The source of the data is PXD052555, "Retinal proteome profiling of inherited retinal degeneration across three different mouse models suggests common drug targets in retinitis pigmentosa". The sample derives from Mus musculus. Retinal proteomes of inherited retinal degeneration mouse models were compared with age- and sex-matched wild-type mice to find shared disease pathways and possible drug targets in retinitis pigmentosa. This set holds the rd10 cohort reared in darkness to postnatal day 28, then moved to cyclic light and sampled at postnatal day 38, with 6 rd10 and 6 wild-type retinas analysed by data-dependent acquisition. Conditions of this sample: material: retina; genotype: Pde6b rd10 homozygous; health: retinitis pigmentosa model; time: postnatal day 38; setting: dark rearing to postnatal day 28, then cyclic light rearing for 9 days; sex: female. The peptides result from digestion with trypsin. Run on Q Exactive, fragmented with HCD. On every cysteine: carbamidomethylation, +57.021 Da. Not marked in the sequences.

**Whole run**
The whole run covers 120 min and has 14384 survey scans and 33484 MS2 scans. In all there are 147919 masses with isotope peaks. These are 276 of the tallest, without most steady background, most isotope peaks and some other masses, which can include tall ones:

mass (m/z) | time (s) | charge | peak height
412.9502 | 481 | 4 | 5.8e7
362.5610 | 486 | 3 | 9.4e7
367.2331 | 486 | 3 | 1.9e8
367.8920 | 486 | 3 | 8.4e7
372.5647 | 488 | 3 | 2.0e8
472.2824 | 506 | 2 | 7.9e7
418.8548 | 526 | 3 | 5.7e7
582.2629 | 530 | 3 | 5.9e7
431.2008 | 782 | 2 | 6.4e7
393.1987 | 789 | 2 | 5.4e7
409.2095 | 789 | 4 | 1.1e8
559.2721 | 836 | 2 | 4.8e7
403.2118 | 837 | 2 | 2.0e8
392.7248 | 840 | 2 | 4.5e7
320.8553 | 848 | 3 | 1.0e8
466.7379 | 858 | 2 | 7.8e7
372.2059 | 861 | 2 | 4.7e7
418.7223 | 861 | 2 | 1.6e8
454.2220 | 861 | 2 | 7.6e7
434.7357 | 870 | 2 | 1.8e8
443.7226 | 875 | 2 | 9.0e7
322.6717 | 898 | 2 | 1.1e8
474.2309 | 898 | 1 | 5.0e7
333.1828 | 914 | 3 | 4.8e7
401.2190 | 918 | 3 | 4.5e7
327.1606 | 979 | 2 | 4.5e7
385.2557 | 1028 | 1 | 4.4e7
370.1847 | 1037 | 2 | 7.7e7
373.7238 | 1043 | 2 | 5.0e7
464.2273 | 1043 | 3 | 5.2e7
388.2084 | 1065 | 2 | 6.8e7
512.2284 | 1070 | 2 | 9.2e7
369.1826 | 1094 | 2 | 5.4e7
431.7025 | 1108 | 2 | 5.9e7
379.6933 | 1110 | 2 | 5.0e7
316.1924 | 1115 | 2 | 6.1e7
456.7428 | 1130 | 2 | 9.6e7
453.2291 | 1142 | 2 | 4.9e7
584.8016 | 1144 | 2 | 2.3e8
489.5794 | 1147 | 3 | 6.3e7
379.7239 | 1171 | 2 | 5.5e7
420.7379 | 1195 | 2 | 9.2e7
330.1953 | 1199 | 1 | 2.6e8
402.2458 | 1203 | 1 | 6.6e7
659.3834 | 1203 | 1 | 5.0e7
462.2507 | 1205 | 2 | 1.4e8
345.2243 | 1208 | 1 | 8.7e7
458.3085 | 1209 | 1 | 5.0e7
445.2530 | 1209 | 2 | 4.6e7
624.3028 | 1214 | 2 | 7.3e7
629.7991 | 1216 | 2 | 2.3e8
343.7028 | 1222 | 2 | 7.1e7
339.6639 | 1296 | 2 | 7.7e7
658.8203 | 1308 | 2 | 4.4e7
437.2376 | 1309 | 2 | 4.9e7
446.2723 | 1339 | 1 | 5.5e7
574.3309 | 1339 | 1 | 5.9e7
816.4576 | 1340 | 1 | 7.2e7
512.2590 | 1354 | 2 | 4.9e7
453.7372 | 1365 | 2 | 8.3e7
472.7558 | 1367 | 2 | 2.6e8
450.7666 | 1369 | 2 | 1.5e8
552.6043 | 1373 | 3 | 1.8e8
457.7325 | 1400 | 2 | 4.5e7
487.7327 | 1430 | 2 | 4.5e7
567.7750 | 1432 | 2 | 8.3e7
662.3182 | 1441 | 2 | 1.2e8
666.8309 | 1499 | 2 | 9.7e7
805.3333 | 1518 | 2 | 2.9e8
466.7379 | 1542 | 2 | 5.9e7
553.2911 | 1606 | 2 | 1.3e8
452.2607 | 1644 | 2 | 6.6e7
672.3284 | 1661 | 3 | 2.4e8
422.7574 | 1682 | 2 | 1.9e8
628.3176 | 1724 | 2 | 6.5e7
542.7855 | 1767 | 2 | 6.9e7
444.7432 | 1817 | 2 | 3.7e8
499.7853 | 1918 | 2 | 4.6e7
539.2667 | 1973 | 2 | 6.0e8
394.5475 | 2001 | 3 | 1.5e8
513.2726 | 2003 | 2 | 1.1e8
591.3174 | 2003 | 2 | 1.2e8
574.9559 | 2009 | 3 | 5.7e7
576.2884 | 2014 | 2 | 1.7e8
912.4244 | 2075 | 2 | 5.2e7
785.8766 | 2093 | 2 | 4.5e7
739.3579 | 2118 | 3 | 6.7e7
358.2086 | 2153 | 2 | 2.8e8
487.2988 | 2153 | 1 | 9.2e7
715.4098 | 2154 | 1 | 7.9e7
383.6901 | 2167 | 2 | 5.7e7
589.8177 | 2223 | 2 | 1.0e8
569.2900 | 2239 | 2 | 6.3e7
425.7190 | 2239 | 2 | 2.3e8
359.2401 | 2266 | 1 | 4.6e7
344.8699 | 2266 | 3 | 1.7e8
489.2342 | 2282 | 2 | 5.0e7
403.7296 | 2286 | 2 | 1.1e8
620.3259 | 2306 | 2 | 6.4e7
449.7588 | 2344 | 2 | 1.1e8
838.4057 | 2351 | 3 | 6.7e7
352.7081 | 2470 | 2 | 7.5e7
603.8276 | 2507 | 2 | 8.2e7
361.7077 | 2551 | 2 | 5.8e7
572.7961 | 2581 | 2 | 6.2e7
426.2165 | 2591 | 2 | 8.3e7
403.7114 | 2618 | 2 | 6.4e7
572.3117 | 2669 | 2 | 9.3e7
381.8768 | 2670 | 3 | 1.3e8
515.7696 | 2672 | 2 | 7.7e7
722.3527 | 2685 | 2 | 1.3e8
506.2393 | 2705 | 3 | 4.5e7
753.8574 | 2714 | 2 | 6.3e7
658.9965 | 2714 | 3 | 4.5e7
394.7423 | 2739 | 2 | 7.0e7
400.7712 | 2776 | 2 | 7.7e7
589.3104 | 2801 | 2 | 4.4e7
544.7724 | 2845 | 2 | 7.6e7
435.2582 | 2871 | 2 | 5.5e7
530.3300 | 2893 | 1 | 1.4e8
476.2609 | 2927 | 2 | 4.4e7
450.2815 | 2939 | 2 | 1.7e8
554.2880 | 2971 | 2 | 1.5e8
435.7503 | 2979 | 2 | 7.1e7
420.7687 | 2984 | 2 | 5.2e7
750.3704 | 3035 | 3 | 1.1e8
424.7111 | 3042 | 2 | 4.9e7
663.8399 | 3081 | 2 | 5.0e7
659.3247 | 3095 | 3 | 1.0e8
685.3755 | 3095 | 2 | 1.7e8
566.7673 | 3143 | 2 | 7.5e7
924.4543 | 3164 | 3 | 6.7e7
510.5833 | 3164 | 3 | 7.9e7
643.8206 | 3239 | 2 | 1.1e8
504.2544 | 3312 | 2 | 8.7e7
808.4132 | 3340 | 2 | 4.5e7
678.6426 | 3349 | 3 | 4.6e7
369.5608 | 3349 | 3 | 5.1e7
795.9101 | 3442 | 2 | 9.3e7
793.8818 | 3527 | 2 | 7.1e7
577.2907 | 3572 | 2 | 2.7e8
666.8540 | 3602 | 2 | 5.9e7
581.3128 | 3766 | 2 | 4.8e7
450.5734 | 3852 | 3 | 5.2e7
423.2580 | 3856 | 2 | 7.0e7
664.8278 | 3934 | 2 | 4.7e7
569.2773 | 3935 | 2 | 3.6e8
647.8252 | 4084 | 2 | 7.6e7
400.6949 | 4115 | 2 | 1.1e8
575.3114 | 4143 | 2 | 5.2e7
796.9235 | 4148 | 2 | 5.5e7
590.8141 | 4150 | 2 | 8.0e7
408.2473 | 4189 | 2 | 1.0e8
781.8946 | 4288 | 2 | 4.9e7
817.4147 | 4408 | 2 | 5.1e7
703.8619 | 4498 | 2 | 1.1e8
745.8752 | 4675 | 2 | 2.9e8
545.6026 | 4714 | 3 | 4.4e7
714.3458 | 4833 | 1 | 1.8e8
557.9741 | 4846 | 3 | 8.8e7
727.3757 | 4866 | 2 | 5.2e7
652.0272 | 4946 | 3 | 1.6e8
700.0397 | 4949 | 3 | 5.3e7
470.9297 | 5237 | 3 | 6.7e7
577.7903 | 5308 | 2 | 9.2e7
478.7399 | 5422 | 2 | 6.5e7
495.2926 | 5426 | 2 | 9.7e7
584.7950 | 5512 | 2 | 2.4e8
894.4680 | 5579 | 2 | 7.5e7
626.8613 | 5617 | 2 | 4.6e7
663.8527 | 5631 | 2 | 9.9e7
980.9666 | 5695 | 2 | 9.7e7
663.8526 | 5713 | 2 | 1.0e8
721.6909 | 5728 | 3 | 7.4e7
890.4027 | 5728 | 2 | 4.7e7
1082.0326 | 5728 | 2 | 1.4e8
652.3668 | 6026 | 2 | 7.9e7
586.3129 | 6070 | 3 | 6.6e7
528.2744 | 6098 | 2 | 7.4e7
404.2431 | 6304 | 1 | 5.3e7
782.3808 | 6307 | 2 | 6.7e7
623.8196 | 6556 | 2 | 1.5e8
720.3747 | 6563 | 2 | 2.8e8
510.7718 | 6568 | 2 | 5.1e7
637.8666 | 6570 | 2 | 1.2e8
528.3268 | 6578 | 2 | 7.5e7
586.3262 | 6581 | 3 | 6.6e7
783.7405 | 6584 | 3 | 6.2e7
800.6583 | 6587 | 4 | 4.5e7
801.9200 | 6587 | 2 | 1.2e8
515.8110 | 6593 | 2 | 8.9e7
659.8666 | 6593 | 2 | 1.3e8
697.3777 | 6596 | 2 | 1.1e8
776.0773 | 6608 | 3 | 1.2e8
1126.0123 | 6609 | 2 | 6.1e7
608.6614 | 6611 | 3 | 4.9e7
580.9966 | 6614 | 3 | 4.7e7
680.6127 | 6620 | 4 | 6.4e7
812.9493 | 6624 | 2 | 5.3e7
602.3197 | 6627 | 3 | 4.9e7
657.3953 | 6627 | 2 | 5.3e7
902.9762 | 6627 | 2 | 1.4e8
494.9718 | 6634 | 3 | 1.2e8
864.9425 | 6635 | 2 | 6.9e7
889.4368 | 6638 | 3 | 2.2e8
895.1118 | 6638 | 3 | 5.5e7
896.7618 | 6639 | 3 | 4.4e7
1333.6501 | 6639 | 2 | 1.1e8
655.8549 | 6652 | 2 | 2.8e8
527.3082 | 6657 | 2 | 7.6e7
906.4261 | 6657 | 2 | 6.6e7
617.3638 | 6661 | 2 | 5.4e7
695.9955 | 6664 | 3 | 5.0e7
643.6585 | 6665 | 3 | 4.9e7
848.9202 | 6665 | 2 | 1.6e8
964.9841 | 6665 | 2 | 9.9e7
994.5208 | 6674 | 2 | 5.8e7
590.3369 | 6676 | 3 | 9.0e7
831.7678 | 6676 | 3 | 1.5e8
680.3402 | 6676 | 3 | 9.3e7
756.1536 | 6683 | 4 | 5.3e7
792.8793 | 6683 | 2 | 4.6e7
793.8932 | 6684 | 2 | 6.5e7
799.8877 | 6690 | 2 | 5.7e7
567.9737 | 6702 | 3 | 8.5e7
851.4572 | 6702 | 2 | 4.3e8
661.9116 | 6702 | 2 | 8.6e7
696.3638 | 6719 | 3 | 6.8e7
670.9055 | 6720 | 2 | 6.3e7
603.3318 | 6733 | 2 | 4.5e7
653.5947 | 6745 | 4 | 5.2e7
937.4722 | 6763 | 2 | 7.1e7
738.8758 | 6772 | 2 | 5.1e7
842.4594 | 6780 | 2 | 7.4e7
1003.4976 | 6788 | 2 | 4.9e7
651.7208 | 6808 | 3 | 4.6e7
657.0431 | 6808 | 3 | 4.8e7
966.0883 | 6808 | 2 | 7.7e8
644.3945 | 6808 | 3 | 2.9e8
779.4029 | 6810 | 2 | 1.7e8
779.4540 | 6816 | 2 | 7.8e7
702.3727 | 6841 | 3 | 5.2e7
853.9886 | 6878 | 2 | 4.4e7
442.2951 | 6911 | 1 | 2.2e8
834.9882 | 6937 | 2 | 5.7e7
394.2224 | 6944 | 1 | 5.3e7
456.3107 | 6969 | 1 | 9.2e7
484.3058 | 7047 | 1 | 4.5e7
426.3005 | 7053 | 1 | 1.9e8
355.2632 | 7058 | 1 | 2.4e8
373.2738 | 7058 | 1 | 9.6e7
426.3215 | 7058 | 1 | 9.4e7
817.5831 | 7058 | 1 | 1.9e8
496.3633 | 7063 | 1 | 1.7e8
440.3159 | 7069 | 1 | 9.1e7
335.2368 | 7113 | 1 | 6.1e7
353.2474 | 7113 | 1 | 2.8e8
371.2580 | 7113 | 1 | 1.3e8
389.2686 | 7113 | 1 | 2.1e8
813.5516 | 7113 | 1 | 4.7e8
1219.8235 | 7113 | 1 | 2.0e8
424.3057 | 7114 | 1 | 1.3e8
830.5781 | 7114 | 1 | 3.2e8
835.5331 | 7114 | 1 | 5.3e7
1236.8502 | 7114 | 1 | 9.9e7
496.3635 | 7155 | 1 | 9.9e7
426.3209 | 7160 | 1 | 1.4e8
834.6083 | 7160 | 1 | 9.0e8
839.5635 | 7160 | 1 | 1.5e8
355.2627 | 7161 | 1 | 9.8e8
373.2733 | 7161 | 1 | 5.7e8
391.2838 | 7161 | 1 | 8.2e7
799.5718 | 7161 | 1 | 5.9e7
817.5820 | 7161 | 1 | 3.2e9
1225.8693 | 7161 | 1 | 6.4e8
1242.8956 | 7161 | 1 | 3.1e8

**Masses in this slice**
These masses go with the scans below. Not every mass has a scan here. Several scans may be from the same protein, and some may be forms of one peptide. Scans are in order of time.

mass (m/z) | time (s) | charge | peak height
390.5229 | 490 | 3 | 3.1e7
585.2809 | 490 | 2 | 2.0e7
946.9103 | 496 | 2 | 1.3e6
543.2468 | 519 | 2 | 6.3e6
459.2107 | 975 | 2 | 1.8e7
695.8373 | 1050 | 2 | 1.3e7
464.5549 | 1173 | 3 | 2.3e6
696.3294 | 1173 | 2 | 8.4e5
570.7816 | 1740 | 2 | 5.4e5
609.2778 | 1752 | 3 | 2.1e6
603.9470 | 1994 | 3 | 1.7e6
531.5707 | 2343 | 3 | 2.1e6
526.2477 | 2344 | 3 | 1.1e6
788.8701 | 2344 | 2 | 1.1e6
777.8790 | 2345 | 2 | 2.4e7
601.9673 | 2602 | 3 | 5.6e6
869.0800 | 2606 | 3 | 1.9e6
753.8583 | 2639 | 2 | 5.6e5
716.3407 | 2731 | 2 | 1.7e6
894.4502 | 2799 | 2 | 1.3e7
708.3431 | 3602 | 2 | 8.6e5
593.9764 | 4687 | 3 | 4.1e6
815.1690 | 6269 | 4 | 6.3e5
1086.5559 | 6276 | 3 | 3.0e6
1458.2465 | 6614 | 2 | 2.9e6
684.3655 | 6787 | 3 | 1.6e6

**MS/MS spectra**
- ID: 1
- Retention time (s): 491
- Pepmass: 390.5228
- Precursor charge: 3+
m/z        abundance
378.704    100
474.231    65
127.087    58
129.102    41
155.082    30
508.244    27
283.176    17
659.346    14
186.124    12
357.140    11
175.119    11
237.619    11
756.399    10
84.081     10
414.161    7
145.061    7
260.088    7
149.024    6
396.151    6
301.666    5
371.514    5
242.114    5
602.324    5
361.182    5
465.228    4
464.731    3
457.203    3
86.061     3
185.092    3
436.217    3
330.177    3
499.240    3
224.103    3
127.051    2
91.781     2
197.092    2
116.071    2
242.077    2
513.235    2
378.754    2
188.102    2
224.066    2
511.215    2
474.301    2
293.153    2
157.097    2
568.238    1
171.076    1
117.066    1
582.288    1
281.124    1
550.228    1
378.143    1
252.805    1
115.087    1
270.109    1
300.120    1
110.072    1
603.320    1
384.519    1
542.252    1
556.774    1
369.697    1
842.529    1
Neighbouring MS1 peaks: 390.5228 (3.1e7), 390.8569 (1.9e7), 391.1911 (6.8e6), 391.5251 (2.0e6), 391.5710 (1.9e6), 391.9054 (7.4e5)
Peptide call: GPSGDPGKP[+15.9949]GER - 0.90
Source protein: Collagen alpha-2(I) chain (Col1a2, Q01149)
Assigned peaks: 84.081 [Imm-K-NH3], 117.066 [int SG-CO], 127.051 [int SG-H2O], 127.087 [a2], 145.061 [int SG], 155.082 [b2], 157.097 [int PS-CO], 171.076 [int P[+15.9949]G], 175.119 [y1], 185.092 [int PS], 186.124 [int GK], 224.103 [b3-H2O], 237.619 [y4²⁺], 242.077 [int SGD-H2O], 242.114 [b3], 260.088 [int SGD], 270.109 [int GDP], 281.124 [b4-H2O], 283.176 [int PGK], 293.153 [y5-NH3²⁺], 300.120 [int P[+15.9949]GE], 301.666 [y5²⁺], 330.177 [y6²⁺], 357.140 [int PSGD], 361.182 [y3], 369.697 [y7-H2O²⁺], 371.514 [y11³⁺], 378.704 [y7²⁺], 384.519 [precursor-H2O³⁺], 396.151 [b5-H2O], 414.161 [b5], 436.217 [y8²⁺], 457.203 [y4-NH3], 464.731 [y9²⁺], 465.228 [y9²⁺ M+1], 474.231 [y4], 499.240 [y10-H2O²⁺], 508.244 [y10²⁺], 511.215 [b6], 550.228 [b7-H2O], 556.774 [y11²⁺], 568.238 [b7], 582.288 [int PGKP[+15.9949]GE], 602.324 [y5], 659.346 [y6], 756.399 [y7]

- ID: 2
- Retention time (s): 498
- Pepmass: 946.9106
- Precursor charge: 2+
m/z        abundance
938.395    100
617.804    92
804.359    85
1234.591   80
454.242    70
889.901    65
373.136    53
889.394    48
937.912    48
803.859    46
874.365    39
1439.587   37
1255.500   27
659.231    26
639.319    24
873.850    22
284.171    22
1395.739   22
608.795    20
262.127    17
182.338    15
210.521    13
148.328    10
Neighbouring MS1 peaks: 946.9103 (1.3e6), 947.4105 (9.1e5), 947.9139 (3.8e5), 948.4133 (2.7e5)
Peptide call: DGNP[+15.9949]GSDGPP[+15.9949]GRDGQP[+15.9949]GHK - 0.35
Source protein: Collagen alpha-2(I) chain (Col1a2, Q01149), if the peptide is right
Assigned peaks: 284.171 [y2], 373.136 [int P[+15.9949]GSD], 454.242 [y4], 608.795 [y12-H2O²⁺], 617.804 [y12²⁺], 639.319 [y6], 659.231 [b7], 803.859 [y16²⁺], 804.359 [y16²⁺ M+1], 873.850 [b18²⁺], 889.394 [y18²⁺], 889.901 [y18²⁺ M+1], 937.912 [precursor-H2O²⁺], 938.395 [precursor-NH3²⁺], 1234.591 [y12], 1439.587 [b15]

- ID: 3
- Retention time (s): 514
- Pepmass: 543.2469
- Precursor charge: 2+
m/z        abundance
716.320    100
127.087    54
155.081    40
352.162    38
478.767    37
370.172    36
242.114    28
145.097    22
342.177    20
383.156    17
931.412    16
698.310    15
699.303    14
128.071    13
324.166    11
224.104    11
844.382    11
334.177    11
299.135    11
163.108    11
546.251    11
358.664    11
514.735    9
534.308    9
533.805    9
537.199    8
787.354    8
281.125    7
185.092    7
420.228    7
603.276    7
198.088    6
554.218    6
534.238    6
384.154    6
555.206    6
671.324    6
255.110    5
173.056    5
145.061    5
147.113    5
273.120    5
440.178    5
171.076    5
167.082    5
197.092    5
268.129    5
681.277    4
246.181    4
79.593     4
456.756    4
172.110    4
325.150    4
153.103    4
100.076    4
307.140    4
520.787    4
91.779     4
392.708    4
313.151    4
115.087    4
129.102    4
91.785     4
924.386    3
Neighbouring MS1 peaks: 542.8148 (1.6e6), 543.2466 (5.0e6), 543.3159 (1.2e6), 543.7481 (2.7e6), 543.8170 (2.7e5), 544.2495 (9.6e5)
Peptide call: GPSGAP[+15.9949]GP[+15.9949]DGNK - 0.75
Source protein: Collagen alpha-2(I) chain (Col1a2, Q01149), if the peptide is right
Assigned peaks: 127.087 [a2], 129.102 [y1-H2O], 145.061 [int SG], 147.113 [y1], 155.081 [b2], 167.082 [int PS-H2O], 171.076 [int P[+15.9949]G], 173.056 [int DG], 185.092 [int PS], 224.104 [b3-H2O], 242.114 [b3], 281.125 [b4-H2O], 299.135 [b4], 313.151 [int PSGA], 342.177 [a5], 352.162 [b5-H2O], 358.664 [y7²⁺], 370.172 [b5], 514.735 [y11²⁺], 534.238 [precursor-H2O²⁺], 546.251 [y5], 603.276 [y6], 698.310 [y7-H2O], 716.320 [y7], 787.354 [y8], 844.382 [y9], 931.412 [y10]

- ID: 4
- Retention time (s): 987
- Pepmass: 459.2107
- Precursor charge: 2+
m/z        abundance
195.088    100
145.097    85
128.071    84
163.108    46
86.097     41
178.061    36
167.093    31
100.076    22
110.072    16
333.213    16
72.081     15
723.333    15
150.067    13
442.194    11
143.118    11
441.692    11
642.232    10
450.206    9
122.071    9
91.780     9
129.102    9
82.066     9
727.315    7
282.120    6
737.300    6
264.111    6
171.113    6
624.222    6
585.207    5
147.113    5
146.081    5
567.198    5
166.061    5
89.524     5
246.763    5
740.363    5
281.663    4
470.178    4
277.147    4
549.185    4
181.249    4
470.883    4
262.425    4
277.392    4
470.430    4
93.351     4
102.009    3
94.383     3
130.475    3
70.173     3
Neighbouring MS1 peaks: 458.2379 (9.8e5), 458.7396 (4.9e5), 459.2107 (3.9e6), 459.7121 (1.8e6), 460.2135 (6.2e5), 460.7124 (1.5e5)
Peptide call: no peptide assigned

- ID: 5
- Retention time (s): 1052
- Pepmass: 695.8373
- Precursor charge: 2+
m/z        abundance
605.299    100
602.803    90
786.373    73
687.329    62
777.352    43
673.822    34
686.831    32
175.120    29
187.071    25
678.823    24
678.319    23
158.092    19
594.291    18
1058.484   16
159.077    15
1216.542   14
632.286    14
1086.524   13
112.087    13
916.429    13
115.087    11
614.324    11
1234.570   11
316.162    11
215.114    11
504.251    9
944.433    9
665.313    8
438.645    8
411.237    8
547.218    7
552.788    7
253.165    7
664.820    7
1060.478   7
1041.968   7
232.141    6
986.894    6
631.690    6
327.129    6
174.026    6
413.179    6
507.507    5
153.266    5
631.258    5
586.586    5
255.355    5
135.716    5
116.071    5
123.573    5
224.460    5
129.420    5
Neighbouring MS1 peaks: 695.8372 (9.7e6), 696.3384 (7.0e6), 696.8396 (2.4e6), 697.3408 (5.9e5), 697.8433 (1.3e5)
Peptide call: GETGLRGDTGNTGR - 0.99
Source protein: Collagen alpha-2(I) chain (Col1a2, Q01149)
Assigned peaks: 112.087 [Imm-R-NH3], 158.092 [y1-NH3], 159.077 [a2], 175.120 [y1], 187.071 [b2], 215.114 [y2-NH3], 232.141 [y2], 316.162 [y3-NH3], 327.129 [b4-H2O], 504.251 [y5], 594.291 [y12-NH3²⁺], 602.803 [y12²⁺], 605.299 [y6], 614.324 [b6], 686.831 [precursor-H2O²⁺], 687.329 [precursor-NH3²⁺], 777.352 [y8], 786.373 [b8], 916.429 [y9-NH3], 944.433 [b10], 1058.484 [b11], 1086.524 [y11-NH3], 1216.542 [b13]

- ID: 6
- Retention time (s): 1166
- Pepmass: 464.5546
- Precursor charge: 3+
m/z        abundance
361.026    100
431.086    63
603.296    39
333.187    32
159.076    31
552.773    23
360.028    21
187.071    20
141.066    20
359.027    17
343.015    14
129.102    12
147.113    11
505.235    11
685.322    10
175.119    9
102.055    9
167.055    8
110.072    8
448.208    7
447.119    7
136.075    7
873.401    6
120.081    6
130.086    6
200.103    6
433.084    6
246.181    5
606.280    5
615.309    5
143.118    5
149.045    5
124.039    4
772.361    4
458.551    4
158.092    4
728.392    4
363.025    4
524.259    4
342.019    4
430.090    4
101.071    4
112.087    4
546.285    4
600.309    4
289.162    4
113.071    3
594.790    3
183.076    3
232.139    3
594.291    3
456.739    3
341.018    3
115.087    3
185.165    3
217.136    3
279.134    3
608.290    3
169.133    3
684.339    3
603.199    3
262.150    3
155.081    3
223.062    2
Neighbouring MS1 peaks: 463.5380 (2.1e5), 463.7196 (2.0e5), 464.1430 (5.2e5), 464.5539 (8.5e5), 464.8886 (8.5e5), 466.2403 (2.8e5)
Relative to scan 5, this peptide measures about 0.98 Da heavier. Shared peaks include that scan's b2, y1 and y2. Moved by the same mass, divided by the ion's charge: scan 5's y5 to 505.235, y6 to 606.280, y12²⁺ to 603.296.
Peptide call: GETGLRGDTGN[+0.9840]TGR - 0.99
Source protein: Collagen alpha-2(I) chain (Col1a2, Q01149)
Assigned peaks: 102.055 [Imm-E], 112.087 [Imm-R-NH3], 158.092 [y1-NH3], 159.076 [a2], 175.119 [y1], 187.071 [b2], 232.139 [y2], 333.187 [y3], 448.208 [y4], 458.551 [precursor-H2O³⁺], 505.235 [y5], 524.259 [y10²⁺], 552.773 [y11²⁺], 594.291 [y12-H2O²⁺], 594.790 [y12-NH3²⁺], 603.296 [y12²⁺], 606.280 [y6]

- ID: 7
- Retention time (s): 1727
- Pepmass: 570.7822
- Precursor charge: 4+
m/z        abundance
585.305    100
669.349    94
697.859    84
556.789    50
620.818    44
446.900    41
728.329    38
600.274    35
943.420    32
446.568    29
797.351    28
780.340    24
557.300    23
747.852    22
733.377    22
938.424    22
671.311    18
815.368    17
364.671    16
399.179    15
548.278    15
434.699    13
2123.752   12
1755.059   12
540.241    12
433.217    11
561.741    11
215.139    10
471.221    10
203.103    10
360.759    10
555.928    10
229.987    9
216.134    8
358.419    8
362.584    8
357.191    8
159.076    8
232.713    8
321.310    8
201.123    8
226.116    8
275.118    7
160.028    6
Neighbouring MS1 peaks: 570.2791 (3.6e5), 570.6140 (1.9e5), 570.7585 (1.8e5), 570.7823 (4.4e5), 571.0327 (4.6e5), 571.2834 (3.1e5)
Peptide call: RGSP[+15.9949]GEAGSAGPAGPP[+15.9949]GLRGSP[+15.9949]GSR - 0.35
Source protein: Collagen alpha-2(I) chain (Col1a2, Q01149), if the peptide is right
Assigned peaks: 159.076 [int SA], 226.116 [int AGP], 364.671 [b8²⁺], 399.179 [b9-H2O²⁺], 434.699 [b10-H2O²⁺], 446.568 [y14³⁺], 446.900 [y14³⁺ M+1], 548.278 [y11-NH3²⁺], 556.789 [y11²⁺], 585.305 [y12²⁺], 600.274 [b6], 620.818 [y13²⁺], 669.349 [y14²⁺], 671.311 [b7], 697.859 [y15²⁺], 728.329 [b8], 733.377 [y16²⁺], 797.351 [b9-H2O], 815.368 [b9], 943.420 [b11]

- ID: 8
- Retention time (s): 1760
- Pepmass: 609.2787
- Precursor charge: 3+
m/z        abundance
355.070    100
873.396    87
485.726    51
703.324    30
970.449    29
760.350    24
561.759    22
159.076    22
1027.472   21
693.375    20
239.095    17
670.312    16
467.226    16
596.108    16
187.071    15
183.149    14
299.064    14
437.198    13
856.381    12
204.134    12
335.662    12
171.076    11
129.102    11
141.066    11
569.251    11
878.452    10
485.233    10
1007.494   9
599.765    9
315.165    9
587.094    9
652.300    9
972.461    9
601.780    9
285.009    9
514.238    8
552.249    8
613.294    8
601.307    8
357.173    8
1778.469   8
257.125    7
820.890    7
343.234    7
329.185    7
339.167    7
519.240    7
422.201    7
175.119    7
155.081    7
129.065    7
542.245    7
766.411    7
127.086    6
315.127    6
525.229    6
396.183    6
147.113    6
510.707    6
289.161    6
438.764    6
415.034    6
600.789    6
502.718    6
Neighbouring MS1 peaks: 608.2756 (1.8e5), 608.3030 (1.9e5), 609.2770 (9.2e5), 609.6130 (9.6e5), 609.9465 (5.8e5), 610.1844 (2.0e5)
Peptide call: GEP[+15.9949]GSVGAQGPP[+15.9949]GPSGEEGK - 0.35
Source protein: Collagen alpha-2(I) chain (Col1a2, Q01149), if the peptide is right
Assigned peaks: 127.086 [int GP-CO], 129.065 [int GA], 129.102 [y1-H2O], 147.113 [y1], 155.081 [int GP], 159.076 [a2], 171.076 [int P[+15.9949]G], 187.071 [b2], 204.134 [y2], 257.125 [int GAQ], 315.165 [y3-H2O], 437.198 [y9²⁺], 485.233 [int P[+15.9949]GSVGA], 485.726 [y10²⁺], 514.238 [y11²⁺], 519.240 [y5], 525.229 [b6-H2O], 703.324 [y7], 760.350 [y8], 856.381 [b10], 873.396 [y9], 970.449 [y10], 1027.472 [y11]

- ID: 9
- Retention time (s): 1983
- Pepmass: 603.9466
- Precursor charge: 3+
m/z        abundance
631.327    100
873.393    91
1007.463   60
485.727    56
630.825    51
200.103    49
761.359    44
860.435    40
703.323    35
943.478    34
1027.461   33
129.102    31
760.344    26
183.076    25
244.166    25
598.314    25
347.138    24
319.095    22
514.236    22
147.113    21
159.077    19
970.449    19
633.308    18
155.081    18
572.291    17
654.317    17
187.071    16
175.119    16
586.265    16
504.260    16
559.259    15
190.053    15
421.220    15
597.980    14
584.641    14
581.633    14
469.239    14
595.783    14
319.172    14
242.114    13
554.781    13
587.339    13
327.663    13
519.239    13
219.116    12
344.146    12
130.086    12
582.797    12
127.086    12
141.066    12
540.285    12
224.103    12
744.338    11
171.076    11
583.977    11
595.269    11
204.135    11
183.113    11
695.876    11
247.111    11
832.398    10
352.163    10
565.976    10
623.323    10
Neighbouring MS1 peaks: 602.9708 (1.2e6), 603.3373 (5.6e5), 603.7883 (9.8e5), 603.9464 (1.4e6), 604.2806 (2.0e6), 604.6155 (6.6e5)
Peptide call: GEPGSVGAQGPP[+15.9949]GPSGEEGK - 0.40
Source protein: Collagen alpha-2(I) chain (Col1a2, Q01149), if the peptide is right
Assigned peaks: 129.102 [y1-H2O], 130.086 [y1-NH3], 147.113 [y1], 159.077 [a2], 187.071 [b2], 204.135 [y2], 224.103 [int PGS-H2O], 242.114 [int PGS], 352.163 [y7²⁺], 469.239 [int PGSVGA], 485.727 [y10²⁺], 514.236 [y11²⁺], 519.239 [y5], 703.323 [y7], 760.344 [y8], 873.393 [y9], 970.449 [y10], 1027.461 [y11]

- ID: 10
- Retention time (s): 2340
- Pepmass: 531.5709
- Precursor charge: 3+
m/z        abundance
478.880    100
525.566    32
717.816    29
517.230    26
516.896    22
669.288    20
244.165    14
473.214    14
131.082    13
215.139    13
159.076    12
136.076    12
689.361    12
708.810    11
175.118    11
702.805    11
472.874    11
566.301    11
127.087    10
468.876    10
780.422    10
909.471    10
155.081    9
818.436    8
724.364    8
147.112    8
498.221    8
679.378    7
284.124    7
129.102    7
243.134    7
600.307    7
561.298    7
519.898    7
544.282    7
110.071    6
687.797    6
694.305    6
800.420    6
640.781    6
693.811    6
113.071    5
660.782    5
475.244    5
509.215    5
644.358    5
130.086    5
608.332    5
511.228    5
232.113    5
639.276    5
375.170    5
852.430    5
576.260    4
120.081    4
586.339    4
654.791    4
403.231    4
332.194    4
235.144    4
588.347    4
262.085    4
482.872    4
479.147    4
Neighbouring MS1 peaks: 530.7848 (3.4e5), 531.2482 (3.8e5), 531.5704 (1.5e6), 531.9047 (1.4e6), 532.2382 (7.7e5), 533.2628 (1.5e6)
Peptide call: GTPGESGAAGPSGPIGSR, carrying a calcium ion in place of two protons (+37.947 Da) at an undetermined site - 0.40
Source protein: Collagen alpha-2(I) chain (Col1a2, Q01149), if the peptide is right
Assigned peaks: 131.082 [a2], 159.076 [b2], 175.118 [y1], 478.880 [y16³⁺], 525.566 [precursor-H2O³⁺], 640.781 [y14²⁺], 660.782 [y15-NH3²⁺], 669.288 [y15²⁺], 708.810 [y16-H2O²⁺], 717.816 [y16²⁺]

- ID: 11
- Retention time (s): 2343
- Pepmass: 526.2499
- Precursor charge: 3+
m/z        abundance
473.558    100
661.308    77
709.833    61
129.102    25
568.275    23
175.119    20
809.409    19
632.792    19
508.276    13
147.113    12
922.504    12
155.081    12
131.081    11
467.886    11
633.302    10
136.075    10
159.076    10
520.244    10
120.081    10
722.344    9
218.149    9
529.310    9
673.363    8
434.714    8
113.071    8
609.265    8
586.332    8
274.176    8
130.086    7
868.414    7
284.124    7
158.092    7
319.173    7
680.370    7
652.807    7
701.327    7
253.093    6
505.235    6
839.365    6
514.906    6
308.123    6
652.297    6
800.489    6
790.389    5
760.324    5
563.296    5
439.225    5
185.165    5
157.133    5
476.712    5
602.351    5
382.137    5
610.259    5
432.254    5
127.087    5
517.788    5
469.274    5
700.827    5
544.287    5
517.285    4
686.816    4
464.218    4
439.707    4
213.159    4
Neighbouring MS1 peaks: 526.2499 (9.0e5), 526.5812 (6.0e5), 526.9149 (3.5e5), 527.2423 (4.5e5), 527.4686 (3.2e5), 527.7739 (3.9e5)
Peptide call: GTPGESGAAGPSGPIGSR, carrying a sodium ion in place of a proton (+21.982 Da) at an undetermined site - 0.90
Source protein: Collagen alpha-2(I) chain (Col1a2, Q01149)
Assigned peaks: 131.081 [a2], 158.092 [y1-NH3], 159.076 [b2], 175.119 [y1], 319.173 [y3], 432.254 [y4], 473.558 [y16³⁺], 520.244 [precursor-H2O³⁺], 529.310 [y5], 586.332 [y6], 632.792 [y14²⁺], 652.297 [y15-H2O²⁺], 661.308 [y15²⁺], 673.363 [y7], 700.827 [y16-H2O²⁺], 701.327 [y16-NH3²⁺], 709.833 [y16²⁺]

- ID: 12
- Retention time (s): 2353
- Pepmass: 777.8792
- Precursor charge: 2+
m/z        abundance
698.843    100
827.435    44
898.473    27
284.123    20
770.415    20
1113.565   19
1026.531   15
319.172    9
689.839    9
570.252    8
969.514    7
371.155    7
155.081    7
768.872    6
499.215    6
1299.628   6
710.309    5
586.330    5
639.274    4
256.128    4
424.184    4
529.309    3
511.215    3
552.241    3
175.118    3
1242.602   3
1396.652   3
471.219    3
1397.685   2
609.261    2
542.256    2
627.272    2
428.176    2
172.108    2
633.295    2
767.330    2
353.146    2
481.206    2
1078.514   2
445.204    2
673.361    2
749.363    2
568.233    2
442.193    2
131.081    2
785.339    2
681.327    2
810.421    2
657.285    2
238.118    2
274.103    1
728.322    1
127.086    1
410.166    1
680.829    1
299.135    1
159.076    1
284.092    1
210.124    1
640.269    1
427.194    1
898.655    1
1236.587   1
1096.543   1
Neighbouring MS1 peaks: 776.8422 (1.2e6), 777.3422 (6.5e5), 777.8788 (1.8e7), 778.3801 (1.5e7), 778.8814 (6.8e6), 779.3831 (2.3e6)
Against scan 11, this peptide measures about 21.98 Da lighter. The peaks in common include scan 11's b2, y1, y3, y5, y6 and y7. Shifted by that mass, divided by the ion's charge: that scan's y16²⁺ to 698.843.
Peptide call: GTPGESGAAGPSGPIGSR - 0.99
Source protein: Collagen alpha-2(I) chain (Col1a2, Q01149)
Assigned peaks: 127.086 [int PG-CO], 131.081 [a2], 155.081 [int PG], 159.076 [b2], 175.118 [y1], 238.118 [b3-H2O], 256.128 [b3], 274.103 [int GES], 284.123 [int PGE], 299.135 [int GPSG], 319.172 [y3], 371.155 [int PGES], 424.184 [b5-H2O], 428.176 [int PGESG], 442.193 [b5], 499.215 [int PGESGA], 511.215 [b6-H2O], 529.309 [y5], 568.233 [b7-H2O], 586.330 [y6], 639.274 [b8-H2O], 657.285 [b8], 673.361 [y7], 689.839 [y16-H2O²⁺], 698.843 [y16²⁺], 710.309 [b9-H2O], 728.322 [b9], 749.363 [y17²⁺], 767.330 [b10-H2O], 768.872 [precursor-H2O²⁺], 770.415 [y8], 785.339 [b10], 827.435 [y9], 898.473 [y10], 969.514 [y11], 1026.531 [y12], 1096.543 [y13-NH3], 1113.565 [y13], 1236.587 [b15], 1242.602 [y14], 1299.628 [y15]

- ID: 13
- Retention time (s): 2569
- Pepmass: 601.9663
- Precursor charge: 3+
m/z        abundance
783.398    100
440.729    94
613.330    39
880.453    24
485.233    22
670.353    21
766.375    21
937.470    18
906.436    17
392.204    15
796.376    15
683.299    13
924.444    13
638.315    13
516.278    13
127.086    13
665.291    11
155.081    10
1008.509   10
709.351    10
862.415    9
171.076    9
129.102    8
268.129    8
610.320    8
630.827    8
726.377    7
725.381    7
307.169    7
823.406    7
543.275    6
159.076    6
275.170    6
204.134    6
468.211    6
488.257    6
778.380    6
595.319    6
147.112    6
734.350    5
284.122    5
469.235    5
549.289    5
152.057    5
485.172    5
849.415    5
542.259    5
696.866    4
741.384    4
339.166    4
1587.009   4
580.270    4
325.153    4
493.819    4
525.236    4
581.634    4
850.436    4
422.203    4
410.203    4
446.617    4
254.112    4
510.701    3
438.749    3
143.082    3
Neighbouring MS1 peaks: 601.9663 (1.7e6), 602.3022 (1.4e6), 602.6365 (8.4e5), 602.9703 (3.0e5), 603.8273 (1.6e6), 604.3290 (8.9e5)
Peptide call: TGP[+15.9949]P[+15.9949]GPSGIAGPP[+15.9949]GPP[+15.9949]GAAGK - 0.55 or TGPP[+15.9949]GP[+15.9949]SGIAGPP[+15.9949]GPP[+15.9949]GAAGK - 0.15
Source protein: Collagen alpha-2(I) chain (Col1a2, Q01149), if the peptide is right
Assigned peaks (first sequence): 127.086 [int GP-CO], 129.102 [y1-H2O], 143.082 [int AA], 147.112 [y1], 155.081 [int GP], 159.076 [b2], 171.076 [int GP[+15.9949]], 204.134 [y2], 254.112 [b3-H2O], 268.129 [int P[+15.9949]GP], 275.170 [y3], 284.122 [int GP[+15.9949]P[+15.9949]], 307.169 [y7²⁺], 325.153 [int GPP[+15.9949]G], 339.166 [int AGPP[+15.9949]], 392.204 [y9²⁺], 410.203 [int PP[+15.9949]GAA], 440.729 [y10²⁺], 468.211 [int P[+15.9949]P[+15.9949]GPS], 469.235 [y11²⁺], 516.278 [y6], 613.330 [y7], 665.291 [b8-H2O], 670.353 [y8], 683.299 [b8], 766.375 [y9-NH3], 778.380 [b9-H2O], 783.398 [y9], 796.376 [b9], 823.406 [y19²⁺], 849.415 [b10-H2O], 880.453 [y10], 906.436 [b11-H2O], 924.444 [b11], 937.470 [y11], 1008.509 [y12]

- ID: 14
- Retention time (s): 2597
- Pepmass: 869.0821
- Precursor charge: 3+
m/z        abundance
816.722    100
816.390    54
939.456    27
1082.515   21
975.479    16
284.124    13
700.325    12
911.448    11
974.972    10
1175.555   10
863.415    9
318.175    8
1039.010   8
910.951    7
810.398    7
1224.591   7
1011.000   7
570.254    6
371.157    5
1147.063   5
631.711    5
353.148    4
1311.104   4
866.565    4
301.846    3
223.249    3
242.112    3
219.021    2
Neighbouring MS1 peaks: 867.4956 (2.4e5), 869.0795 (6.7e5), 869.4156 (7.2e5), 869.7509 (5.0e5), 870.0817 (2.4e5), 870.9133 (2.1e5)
Peptide call: GTPGESGAAGPSGPIGSRGPSGAP[+15.9949]GPDGNK - 0.35
Source protein: Collagen alpha-2(I) chain (Col1a2, Q01149), if the peptide is right
Assigned peaks: 242.112 [int GPS], 284.124 [int PGE], 318.175 [y3], 371.157 [int PGES], 570.254 [y6-NH3], 700.325 [y7], 810.398 [y18-NH3²⁺], 816.390 [y28³⁺], 816.722 [y28³⁺ M+1], 863.415 [precursor-NH3³⁺], 910.951 [y20²⁺], 911.448 [y20²⁺ M+1], 939.456 [y21²⁺], 974.972 [y22²⁺], 975.479 [y22²⁺ M+1], 1039.010 [y24²⁺], 1082.515 [y25²⁺], 1147.063 [y26²⁺], 1175.555 [y27²⁺]

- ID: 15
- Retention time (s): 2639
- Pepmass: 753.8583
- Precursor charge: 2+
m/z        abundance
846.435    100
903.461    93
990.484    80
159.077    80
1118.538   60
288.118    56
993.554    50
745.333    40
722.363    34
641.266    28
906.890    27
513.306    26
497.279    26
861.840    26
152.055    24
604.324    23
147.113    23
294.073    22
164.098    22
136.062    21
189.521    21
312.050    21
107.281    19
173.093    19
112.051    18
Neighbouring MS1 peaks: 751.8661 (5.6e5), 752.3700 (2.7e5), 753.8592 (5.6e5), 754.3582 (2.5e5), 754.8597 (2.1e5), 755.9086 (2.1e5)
Peptide call: TGETGASGPP[+15.9949]GFVGEK - 0.35
Source protein: Collagen alpha-2(I) chain (Col1a2, Q01149), if the peptide is right
Assigned peaks: 147.113 [y1], 159.077 [b2], 288.118 [b3], 745.333 [precursor-NH3²⁺], 846.435 [y8], 903.461 [y9], 990.484 [y10], 1118.538 [y12]

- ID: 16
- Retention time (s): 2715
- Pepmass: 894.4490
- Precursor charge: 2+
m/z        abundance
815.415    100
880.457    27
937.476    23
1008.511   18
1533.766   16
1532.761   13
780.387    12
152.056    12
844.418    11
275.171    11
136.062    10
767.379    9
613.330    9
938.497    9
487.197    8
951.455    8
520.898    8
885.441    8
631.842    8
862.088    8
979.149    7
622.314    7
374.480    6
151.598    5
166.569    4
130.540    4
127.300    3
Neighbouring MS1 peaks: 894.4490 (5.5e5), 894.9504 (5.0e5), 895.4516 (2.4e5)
Peptide call: TGPP[+15.9949]GPSGIAGPP[+15.9949]GPP[+15.9949]GAAGK - 0.30
Source protein: Collagen alpha-2(I) chain (Col1a2, Q01149), if the peptide is right
Assigned peaks: 275.171 [y3], 613.330 [y7], 780.387 [b9], 815.415 [y19²⁺], 880.457 [y10], 885.441 [precursor-H2O²⁺], 937.476 [y11], 1008.511 [y12], 1532.761 [y18], 1533.766 [y18 M+1]

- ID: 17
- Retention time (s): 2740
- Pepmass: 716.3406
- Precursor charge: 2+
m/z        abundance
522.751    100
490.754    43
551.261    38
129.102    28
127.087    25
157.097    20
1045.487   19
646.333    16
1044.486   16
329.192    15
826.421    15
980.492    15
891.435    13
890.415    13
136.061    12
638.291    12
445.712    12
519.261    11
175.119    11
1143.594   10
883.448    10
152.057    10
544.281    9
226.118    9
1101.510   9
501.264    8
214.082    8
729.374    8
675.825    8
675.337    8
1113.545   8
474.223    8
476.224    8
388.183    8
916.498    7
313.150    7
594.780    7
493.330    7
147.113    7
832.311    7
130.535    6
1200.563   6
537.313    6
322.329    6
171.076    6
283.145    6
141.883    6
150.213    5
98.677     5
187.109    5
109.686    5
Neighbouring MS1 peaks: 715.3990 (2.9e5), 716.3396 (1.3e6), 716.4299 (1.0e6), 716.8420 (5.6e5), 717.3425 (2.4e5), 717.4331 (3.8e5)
Peptide call: GVSSGPGPM[+15.9949]GLM[+15.9949]GPR - 0.99
Source protein: Collagen alpha-2(I) chain (Col1a2, Q01149)
Assigned peaks: 129.102 [a2], 157.097 [b2], 175.119 [y1], 187.109 [int VS], 226.118 [b3-H2O], 313.150 [b4-H2O], 329.192 [y3], 388.183 [b5], 445.712 [y8²⁺], 474.223 [y9²⁺], 476.224 [y4], 490.754 [y10-CH4SO²⁺], 519.261 [y11-CH4SO²⁺], 522.751 [y10²⁺], 551.261 [y11²⁺], 594.780 [y12²⁺], 638.291 [y13²⁺], 646.333 [y6], 729.374 [y7-CH4SO], 826.421 [y8-CH4SO], 883.448 [y9-CH4SO], 890.415 [y8], 980.492 [y10-CH4SO], 1044.486 [y10], 1045.487 [y10 M+1], 1101.510 [y11]

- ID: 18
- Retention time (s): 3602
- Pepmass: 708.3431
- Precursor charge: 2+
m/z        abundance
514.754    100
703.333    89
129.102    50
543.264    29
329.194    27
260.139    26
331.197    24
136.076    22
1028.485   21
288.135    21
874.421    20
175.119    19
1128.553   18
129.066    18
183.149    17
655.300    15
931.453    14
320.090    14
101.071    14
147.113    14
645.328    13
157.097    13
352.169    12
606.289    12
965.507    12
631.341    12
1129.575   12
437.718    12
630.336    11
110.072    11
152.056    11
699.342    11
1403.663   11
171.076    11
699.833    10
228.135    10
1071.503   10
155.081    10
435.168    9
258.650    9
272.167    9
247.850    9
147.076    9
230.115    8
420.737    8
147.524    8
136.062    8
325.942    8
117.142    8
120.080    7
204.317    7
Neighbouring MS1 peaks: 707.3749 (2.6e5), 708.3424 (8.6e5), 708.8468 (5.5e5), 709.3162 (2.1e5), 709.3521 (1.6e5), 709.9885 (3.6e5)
Against scan 17, the neutral mass is about 15.99 Da lighter. Shared peaks include scan 17's b2, y1 and y3. Moved by the same mass, divided by the ion's charge: that scan's y6 to 630.336, y8 to 874.421, y8²⁺ to 437.718, y10 to 1028.485, y10²⁺ to 514.754.
Peptide call: GVSSGPGPM[+15.9949]GLMGPR - 0.95
Source protein: Collagen alpha-2(I) chain (Col1a2, Q01149)
Assigned peaks: 129.102 [a2], 157.097 [b2], 175.119 [y1], 272.167 [y2], 329.194 [y3], 437.718 [y8²⁺], 514.754 [y10²⁺], 543.264 [y11²⁺], 630.336 [y6], 699.342 [precursor-H2O²⁺], 699.833 [precursor-NH3²⁺], 874.421 [y8], 931.453 [y9], 1028.485 [y10]

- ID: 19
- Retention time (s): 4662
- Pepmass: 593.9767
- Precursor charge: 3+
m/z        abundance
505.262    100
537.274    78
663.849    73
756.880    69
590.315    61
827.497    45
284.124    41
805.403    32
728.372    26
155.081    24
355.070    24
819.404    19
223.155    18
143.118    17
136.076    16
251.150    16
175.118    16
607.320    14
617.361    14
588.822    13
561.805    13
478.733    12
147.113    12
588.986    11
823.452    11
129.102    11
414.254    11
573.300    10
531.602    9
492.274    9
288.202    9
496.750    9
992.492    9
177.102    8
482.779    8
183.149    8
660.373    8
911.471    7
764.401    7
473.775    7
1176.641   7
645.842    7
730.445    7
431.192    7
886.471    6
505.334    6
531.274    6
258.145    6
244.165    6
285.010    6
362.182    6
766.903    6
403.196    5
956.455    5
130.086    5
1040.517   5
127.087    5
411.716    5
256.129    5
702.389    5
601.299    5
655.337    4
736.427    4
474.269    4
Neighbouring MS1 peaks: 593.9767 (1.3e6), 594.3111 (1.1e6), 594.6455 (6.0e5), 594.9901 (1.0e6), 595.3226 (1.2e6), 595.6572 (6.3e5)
Peptide call: GLPGEFGLP[+15.9949]GPAGPRGER - 0.30
Source protein: Collagen alpha-2(I) chain (Col1a2, Q01149), if the peptide is right
Assigned peaks: 127.087 [int PG-CO], 143.118 [a2], 155.081 [int PG], 175.118 [y1], 284.124 [int PGE], 411.716 [y8-NH3²⁺], 431.192 [int PGEF], 496.750 [y10-NH3²⁺], 505.262 [y10²⁺], 537.274 [y16³⁺], 561.805 [y11²⁺], 573.300 [a6], 590.315 [y12²⁺], 601.299 [b6], 655.337 [y13-NH3²⁺], 663.849 [y13²⁺], 728.372 [y14²⁺], 756.880 [y15²⁺], 805.403 [y16²⁺], 992.492 [y10-NH3]

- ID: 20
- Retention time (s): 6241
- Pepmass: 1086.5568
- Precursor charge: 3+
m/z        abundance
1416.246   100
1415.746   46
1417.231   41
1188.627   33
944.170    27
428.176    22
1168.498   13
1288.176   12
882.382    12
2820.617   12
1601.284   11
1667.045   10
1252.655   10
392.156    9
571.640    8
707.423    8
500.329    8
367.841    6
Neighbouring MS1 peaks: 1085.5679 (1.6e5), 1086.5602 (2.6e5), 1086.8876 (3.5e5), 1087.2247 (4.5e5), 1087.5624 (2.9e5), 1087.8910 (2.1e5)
Peptide call: GPSGEPGTAGAP[+15.9949]GTAGPQGLLGAP[+15.9949]GILGLP[+15.9949]GSRGER - 0.30
Source protein: Collagen alpha-2(I) chain (Col1a2, Q01149), if the peptide is right
Assigned peaks: 428.176 [b5], 882.382 [b11], 1188.627 [y25²⁺], 1252.655 [y27²⁺], 1288.176 [y28²⁺], 1415.746 [y31²⁺], 1416.246 [y31²⁺ M+1]

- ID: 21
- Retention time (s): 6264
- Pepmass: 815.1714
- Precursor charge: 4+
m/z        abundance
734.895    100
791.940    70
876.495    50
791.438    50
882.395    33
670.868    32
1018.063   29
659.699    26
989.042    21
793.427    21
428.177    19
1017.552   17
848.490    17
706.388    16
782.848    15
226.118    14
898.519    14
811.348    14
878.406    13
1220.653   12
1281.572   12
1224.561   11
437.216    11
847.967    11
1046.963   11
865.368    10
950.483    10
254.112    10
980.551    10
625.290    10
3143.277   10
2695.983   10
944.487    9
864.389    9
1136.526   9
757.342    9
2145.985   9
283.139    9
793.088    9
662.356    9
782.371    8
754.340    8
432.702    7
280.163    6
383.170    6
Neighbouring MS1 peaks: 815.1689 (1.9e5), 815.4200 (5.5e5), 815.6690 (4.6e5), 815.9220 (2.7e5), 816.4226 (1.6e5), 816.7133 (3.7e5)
Peptide call: GPSGEPGTAGAP[+15.9949]GTAGPQGLLGAP[+15.9949]GILGLP[+15.9949]GSRGER - 0.35
Source protein: Collagen alpha-2(I) chain (Col1a2, Q01149), if the peptide is right
Assigned peaks: 226.118 [int PQ], 283.139 [int GPQ], 428.177 [b5], 659.699 [y20³⁺], 662.356 [y13-NH3²⁺], 670.868 [y13²⁺], 706.388 [y14²⁺], 734.895 [y15²⁺], 754.340 [b9], 791.438 [y16²⁺], 791.940 [y16²⁺ M+1], 811.348 [b10], 847.967 [y17²⁺], 864.389 [b11-H2O], 876.495 [y18²⁺], 882.395 [b11], 944.487 [y9], 980.551 [y20-NH3²⁺], 989.042 [y20²⁺], 1017.552 [y21²⁺], 1018.063 [y21²⁺ M+1], 1224.561 [b15], 1281.572 [b16]

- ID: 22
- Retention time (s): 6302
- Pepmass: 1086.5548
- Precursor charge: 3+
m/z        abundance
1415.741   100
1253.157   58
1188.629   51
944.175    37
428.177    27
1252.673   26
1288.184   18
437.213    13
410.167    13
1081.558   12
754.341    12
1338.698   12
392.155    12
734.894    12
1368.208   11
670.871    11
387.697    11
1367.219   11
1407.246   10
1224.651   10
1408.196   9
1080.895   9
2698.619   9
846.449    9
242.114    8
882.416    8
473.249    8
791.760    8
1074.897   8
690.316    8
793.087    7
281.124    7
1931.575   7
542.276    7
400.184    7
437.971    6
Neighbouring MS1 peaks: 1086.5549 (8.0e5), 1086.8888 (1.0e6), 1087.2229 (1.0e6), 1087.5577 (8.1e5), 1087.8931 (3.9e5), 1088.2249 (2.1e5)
Peptide call: GPSGEPGTAGAP[+15.9949]GTAGPQGLLGAP[+15.9949]GILGLP[+15.9949]GSRGER - 0.30
Source protein: Collagen alpha-2(I) chain (Col1a2, Q01149), if the peptide is right
Assigned peaks: 242.114 [b3], 281.124 [b4-H2O], 387.697 [y7²⁺], 400.184 [a5], 410.167 [b5-H2O], 428.177 [b5], 670.871 [y13²⁺], 734.894 [y15²⁺], 754.341 [b9], 1080.895 [precursor-NH3³⁺], 1188.629 [y25²⁺], 1252.673 [y27²⁺], 1288.184 [y28²⁺], 1338.698 [y29²⁺], 1367.219 [y30²⁺], 1407.246 [y31-NH3²⁺], 1415.741 [y31²⁺]

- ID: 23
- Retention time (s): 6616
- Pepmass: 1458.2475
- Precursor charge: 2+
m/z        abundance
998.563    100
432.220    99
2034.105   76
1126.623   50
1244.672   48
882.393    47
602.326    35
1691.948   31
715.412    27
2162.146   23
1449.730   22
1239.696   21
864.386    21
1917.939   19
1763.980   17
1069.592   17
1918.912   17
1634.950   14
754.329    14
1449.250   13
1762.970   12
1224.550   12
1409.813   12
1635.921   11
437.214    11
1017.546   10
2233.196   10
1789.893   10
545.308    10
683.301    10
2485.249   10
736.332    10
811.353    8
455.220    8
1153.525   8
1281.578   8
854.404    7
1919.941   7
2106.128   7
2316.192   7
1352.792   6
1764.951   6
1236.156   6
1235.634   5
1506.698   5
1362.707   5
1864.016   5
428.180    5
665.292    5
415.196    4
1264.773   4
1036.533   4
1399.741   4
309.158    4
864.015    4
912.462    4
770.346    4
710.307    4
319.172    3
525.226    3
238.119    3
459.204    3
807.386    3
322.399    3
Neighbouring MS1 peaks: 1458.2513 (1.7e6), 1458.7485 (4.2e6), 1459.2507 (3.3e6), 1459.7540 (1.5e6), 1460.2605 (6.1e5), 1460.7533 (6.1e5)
Peptide call: GPSGEPGTAGAP[+15.9949]GTAGPQGLLGAP[+15.9949]GILGLP[+15.9949]GSR - 0.75
Source protein: Collagen alpha-2(I) chain (Col1a2, Q01149), if the peptide is right
Assigned peaks: 319.172 [y3], 415.196 [y4-NH3], 428.180 [b5], 432.220 [y4], 525.226 [b6], 545.308 [y5], 602.326 [y6], 665.292 [b8-H2O], 683.301 [b8], 715.412 [y7], 736.332 [b9-H2O], 754.329 [b9], 811.353 [b10], 854.404 [a11], 864.386 [b11-H2O], 882.393 [b11], 998.563 [y10], 1017.546 [y22²⁺], 1069.592 [y11], 1126.623 [y12], 1153.525 [b14], 1224.550 [b15], 1235.634 [y28-H2O²⁺], 1236.156 [y28-NH3²⁺], 1239.696 [y13], 1244.672 [y28²⁺], 1281.578 [b16], 1352.792 [y14], 1409.813 [y15], 1449.250 [precursor-H2O²⁺], 1449.730 [precursor-NH3²⁺], 1506.698 [b18], 1634.950 [y17], 1691.948 [y18], 1762.970 [y19], 1763.980 [y19 M+1], 1789.893 [b21], 1864.016 [y20], 1917.939 [b23], 2034.105 [y22], 2162.146 [y24], 2233.196 [y25], 2316.192 [y26-H2O]

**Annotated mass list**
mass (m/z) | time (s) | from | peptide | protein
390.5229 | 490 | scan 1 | GPSGDPGKP[+15.9949]GER | Col1a2
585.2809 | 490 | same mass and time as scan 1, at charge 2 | GPSGDPGKP[+15.9949]GER | Col1a2
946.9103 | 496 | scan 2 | DGNP[+15.9949]GSDGPP[+15.9949]GRDGQP[+15.9949]GHK (only a guess) | Col1a2, if the peptide is right
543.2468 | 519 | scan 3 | GPSGAP[+15.9949]GP[+15.9949]DGNK (uncertain) | Col1a2, if the peptide is right
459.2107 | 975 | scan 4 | unassigned | -
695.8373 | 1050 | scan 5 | GETGLRGDTGNTGR | Col1a2
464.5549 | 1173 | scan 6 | GETGLRGDTGN[+0.9840]TGR | Col1a2
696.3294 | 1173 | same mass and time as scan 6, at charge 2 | GETGLRGDTGN[+0.9840]TGR | Col1a2
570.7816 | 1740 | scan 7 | RGSP[+15.9949]GEAGSAGPAGPP[+15.9949]GLRGSP[+15.9949]GSR (only a guess) | Col1a2, if the peptide is right
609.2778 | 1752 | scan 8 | GEP[+15.9949]GSVGAQGPP[+15.9949]GPSGEEGK (only a guess) | Col1a2, if the peptide is right
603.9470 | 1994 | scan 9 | GEPGSVGAQGPP[+15.9949]GPSGEEGK (only a guess) | Col1a2, if the peptide is right
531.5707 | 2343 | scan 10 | GTPGESGAAGPSGPIGSR, carrying a calcium ion in place of two protons (+37.947 Da) at an undetermined site (only a guess) | Col1a2, if the peptide is right
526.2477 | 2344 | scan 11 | GTPGESGAAGPSGPIGSR + a sodium ion in place of a proton (+21.982 Da) (site open) | Col1a2
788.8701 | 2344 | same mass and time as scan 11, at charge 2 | GTPGESGAAGPSGPIGSR with a sodium ion in place of a proton (+21.982 Da) (unlocalised) | Col1a2
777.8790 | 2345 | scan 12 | GTPGESGAAGPSGPIGSR | Col1a2
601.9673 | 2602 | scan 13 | TGP[+15.9949]P[+15.9949]GPSGIAGPP[+15.9949]GPP[+15.9949]GAAGK (uncertain) | Col1a2, if the peptide is right
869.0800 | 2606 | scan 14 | GTPGESGAAGPSGPIGSRGPSGAP[+15.9949]GPDGNK (only a guess) | Col1a2, if the peptide is right
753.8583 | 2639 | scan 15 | TGETGASGPP[+15.9949]GFVGEK (only a guess) | Col1a2, if the peptide is right
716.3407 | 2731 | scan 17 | GVSSGPGPM[+15.9949]GLM[+15.9949]GPR | Col1a2
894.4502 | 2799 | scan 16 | TGPP[+15.9949]GPSGIAGPP[+15.9949]GPP[+15.9949]GAAGK (only a guess) | Col1a2, if the peptide is right
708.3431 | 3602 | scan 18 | GVSSGPGPM[+15.9949]GLMGPR | Col1a2
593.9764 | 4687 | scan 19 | GLPGEFGLP[+15.9949]GPAGPRGER (only a guess) | Col1a2, if the peptide is right
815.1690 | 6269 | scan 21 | GPSGEPGTAGAP[+15.9949]GTAGPQGLLGAP[+15.9949]GILGLP[+15.9949]GSRGER (only a guess) | Col1a2, if the peptide is right
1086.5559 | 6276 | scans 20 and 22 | GPSGEPGTAGAP[+15.9949]GTAGPQGLLGAP[+15.9949]GILGLP[+15.9949]GSRGER (only a guess) | Col1a2, if the peptide is right
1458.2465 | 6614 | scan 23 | GPSGEPGTAGAP[+15.9949]GTAGPQGLLGAP[+15.9949]GILGLP[+15.9949]GSR (uncertain) | Col1a2, if the peptide is right
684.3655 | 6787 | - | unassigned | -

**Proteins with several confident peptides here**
- Scans 1, 5, 6, 11, 12, 17 and 18: 4 peptides of Collagen alpha-2(I) chain (Col1a2, Q01149). These scans cover residues 91-105, 505-516, 598-615 and 664-677 of its 1372 residues. Scans 2, 3, 7, 8, 9, 10, 13, 14, 15, 16, 19, 20, 21, 22 and 23 may belong here too.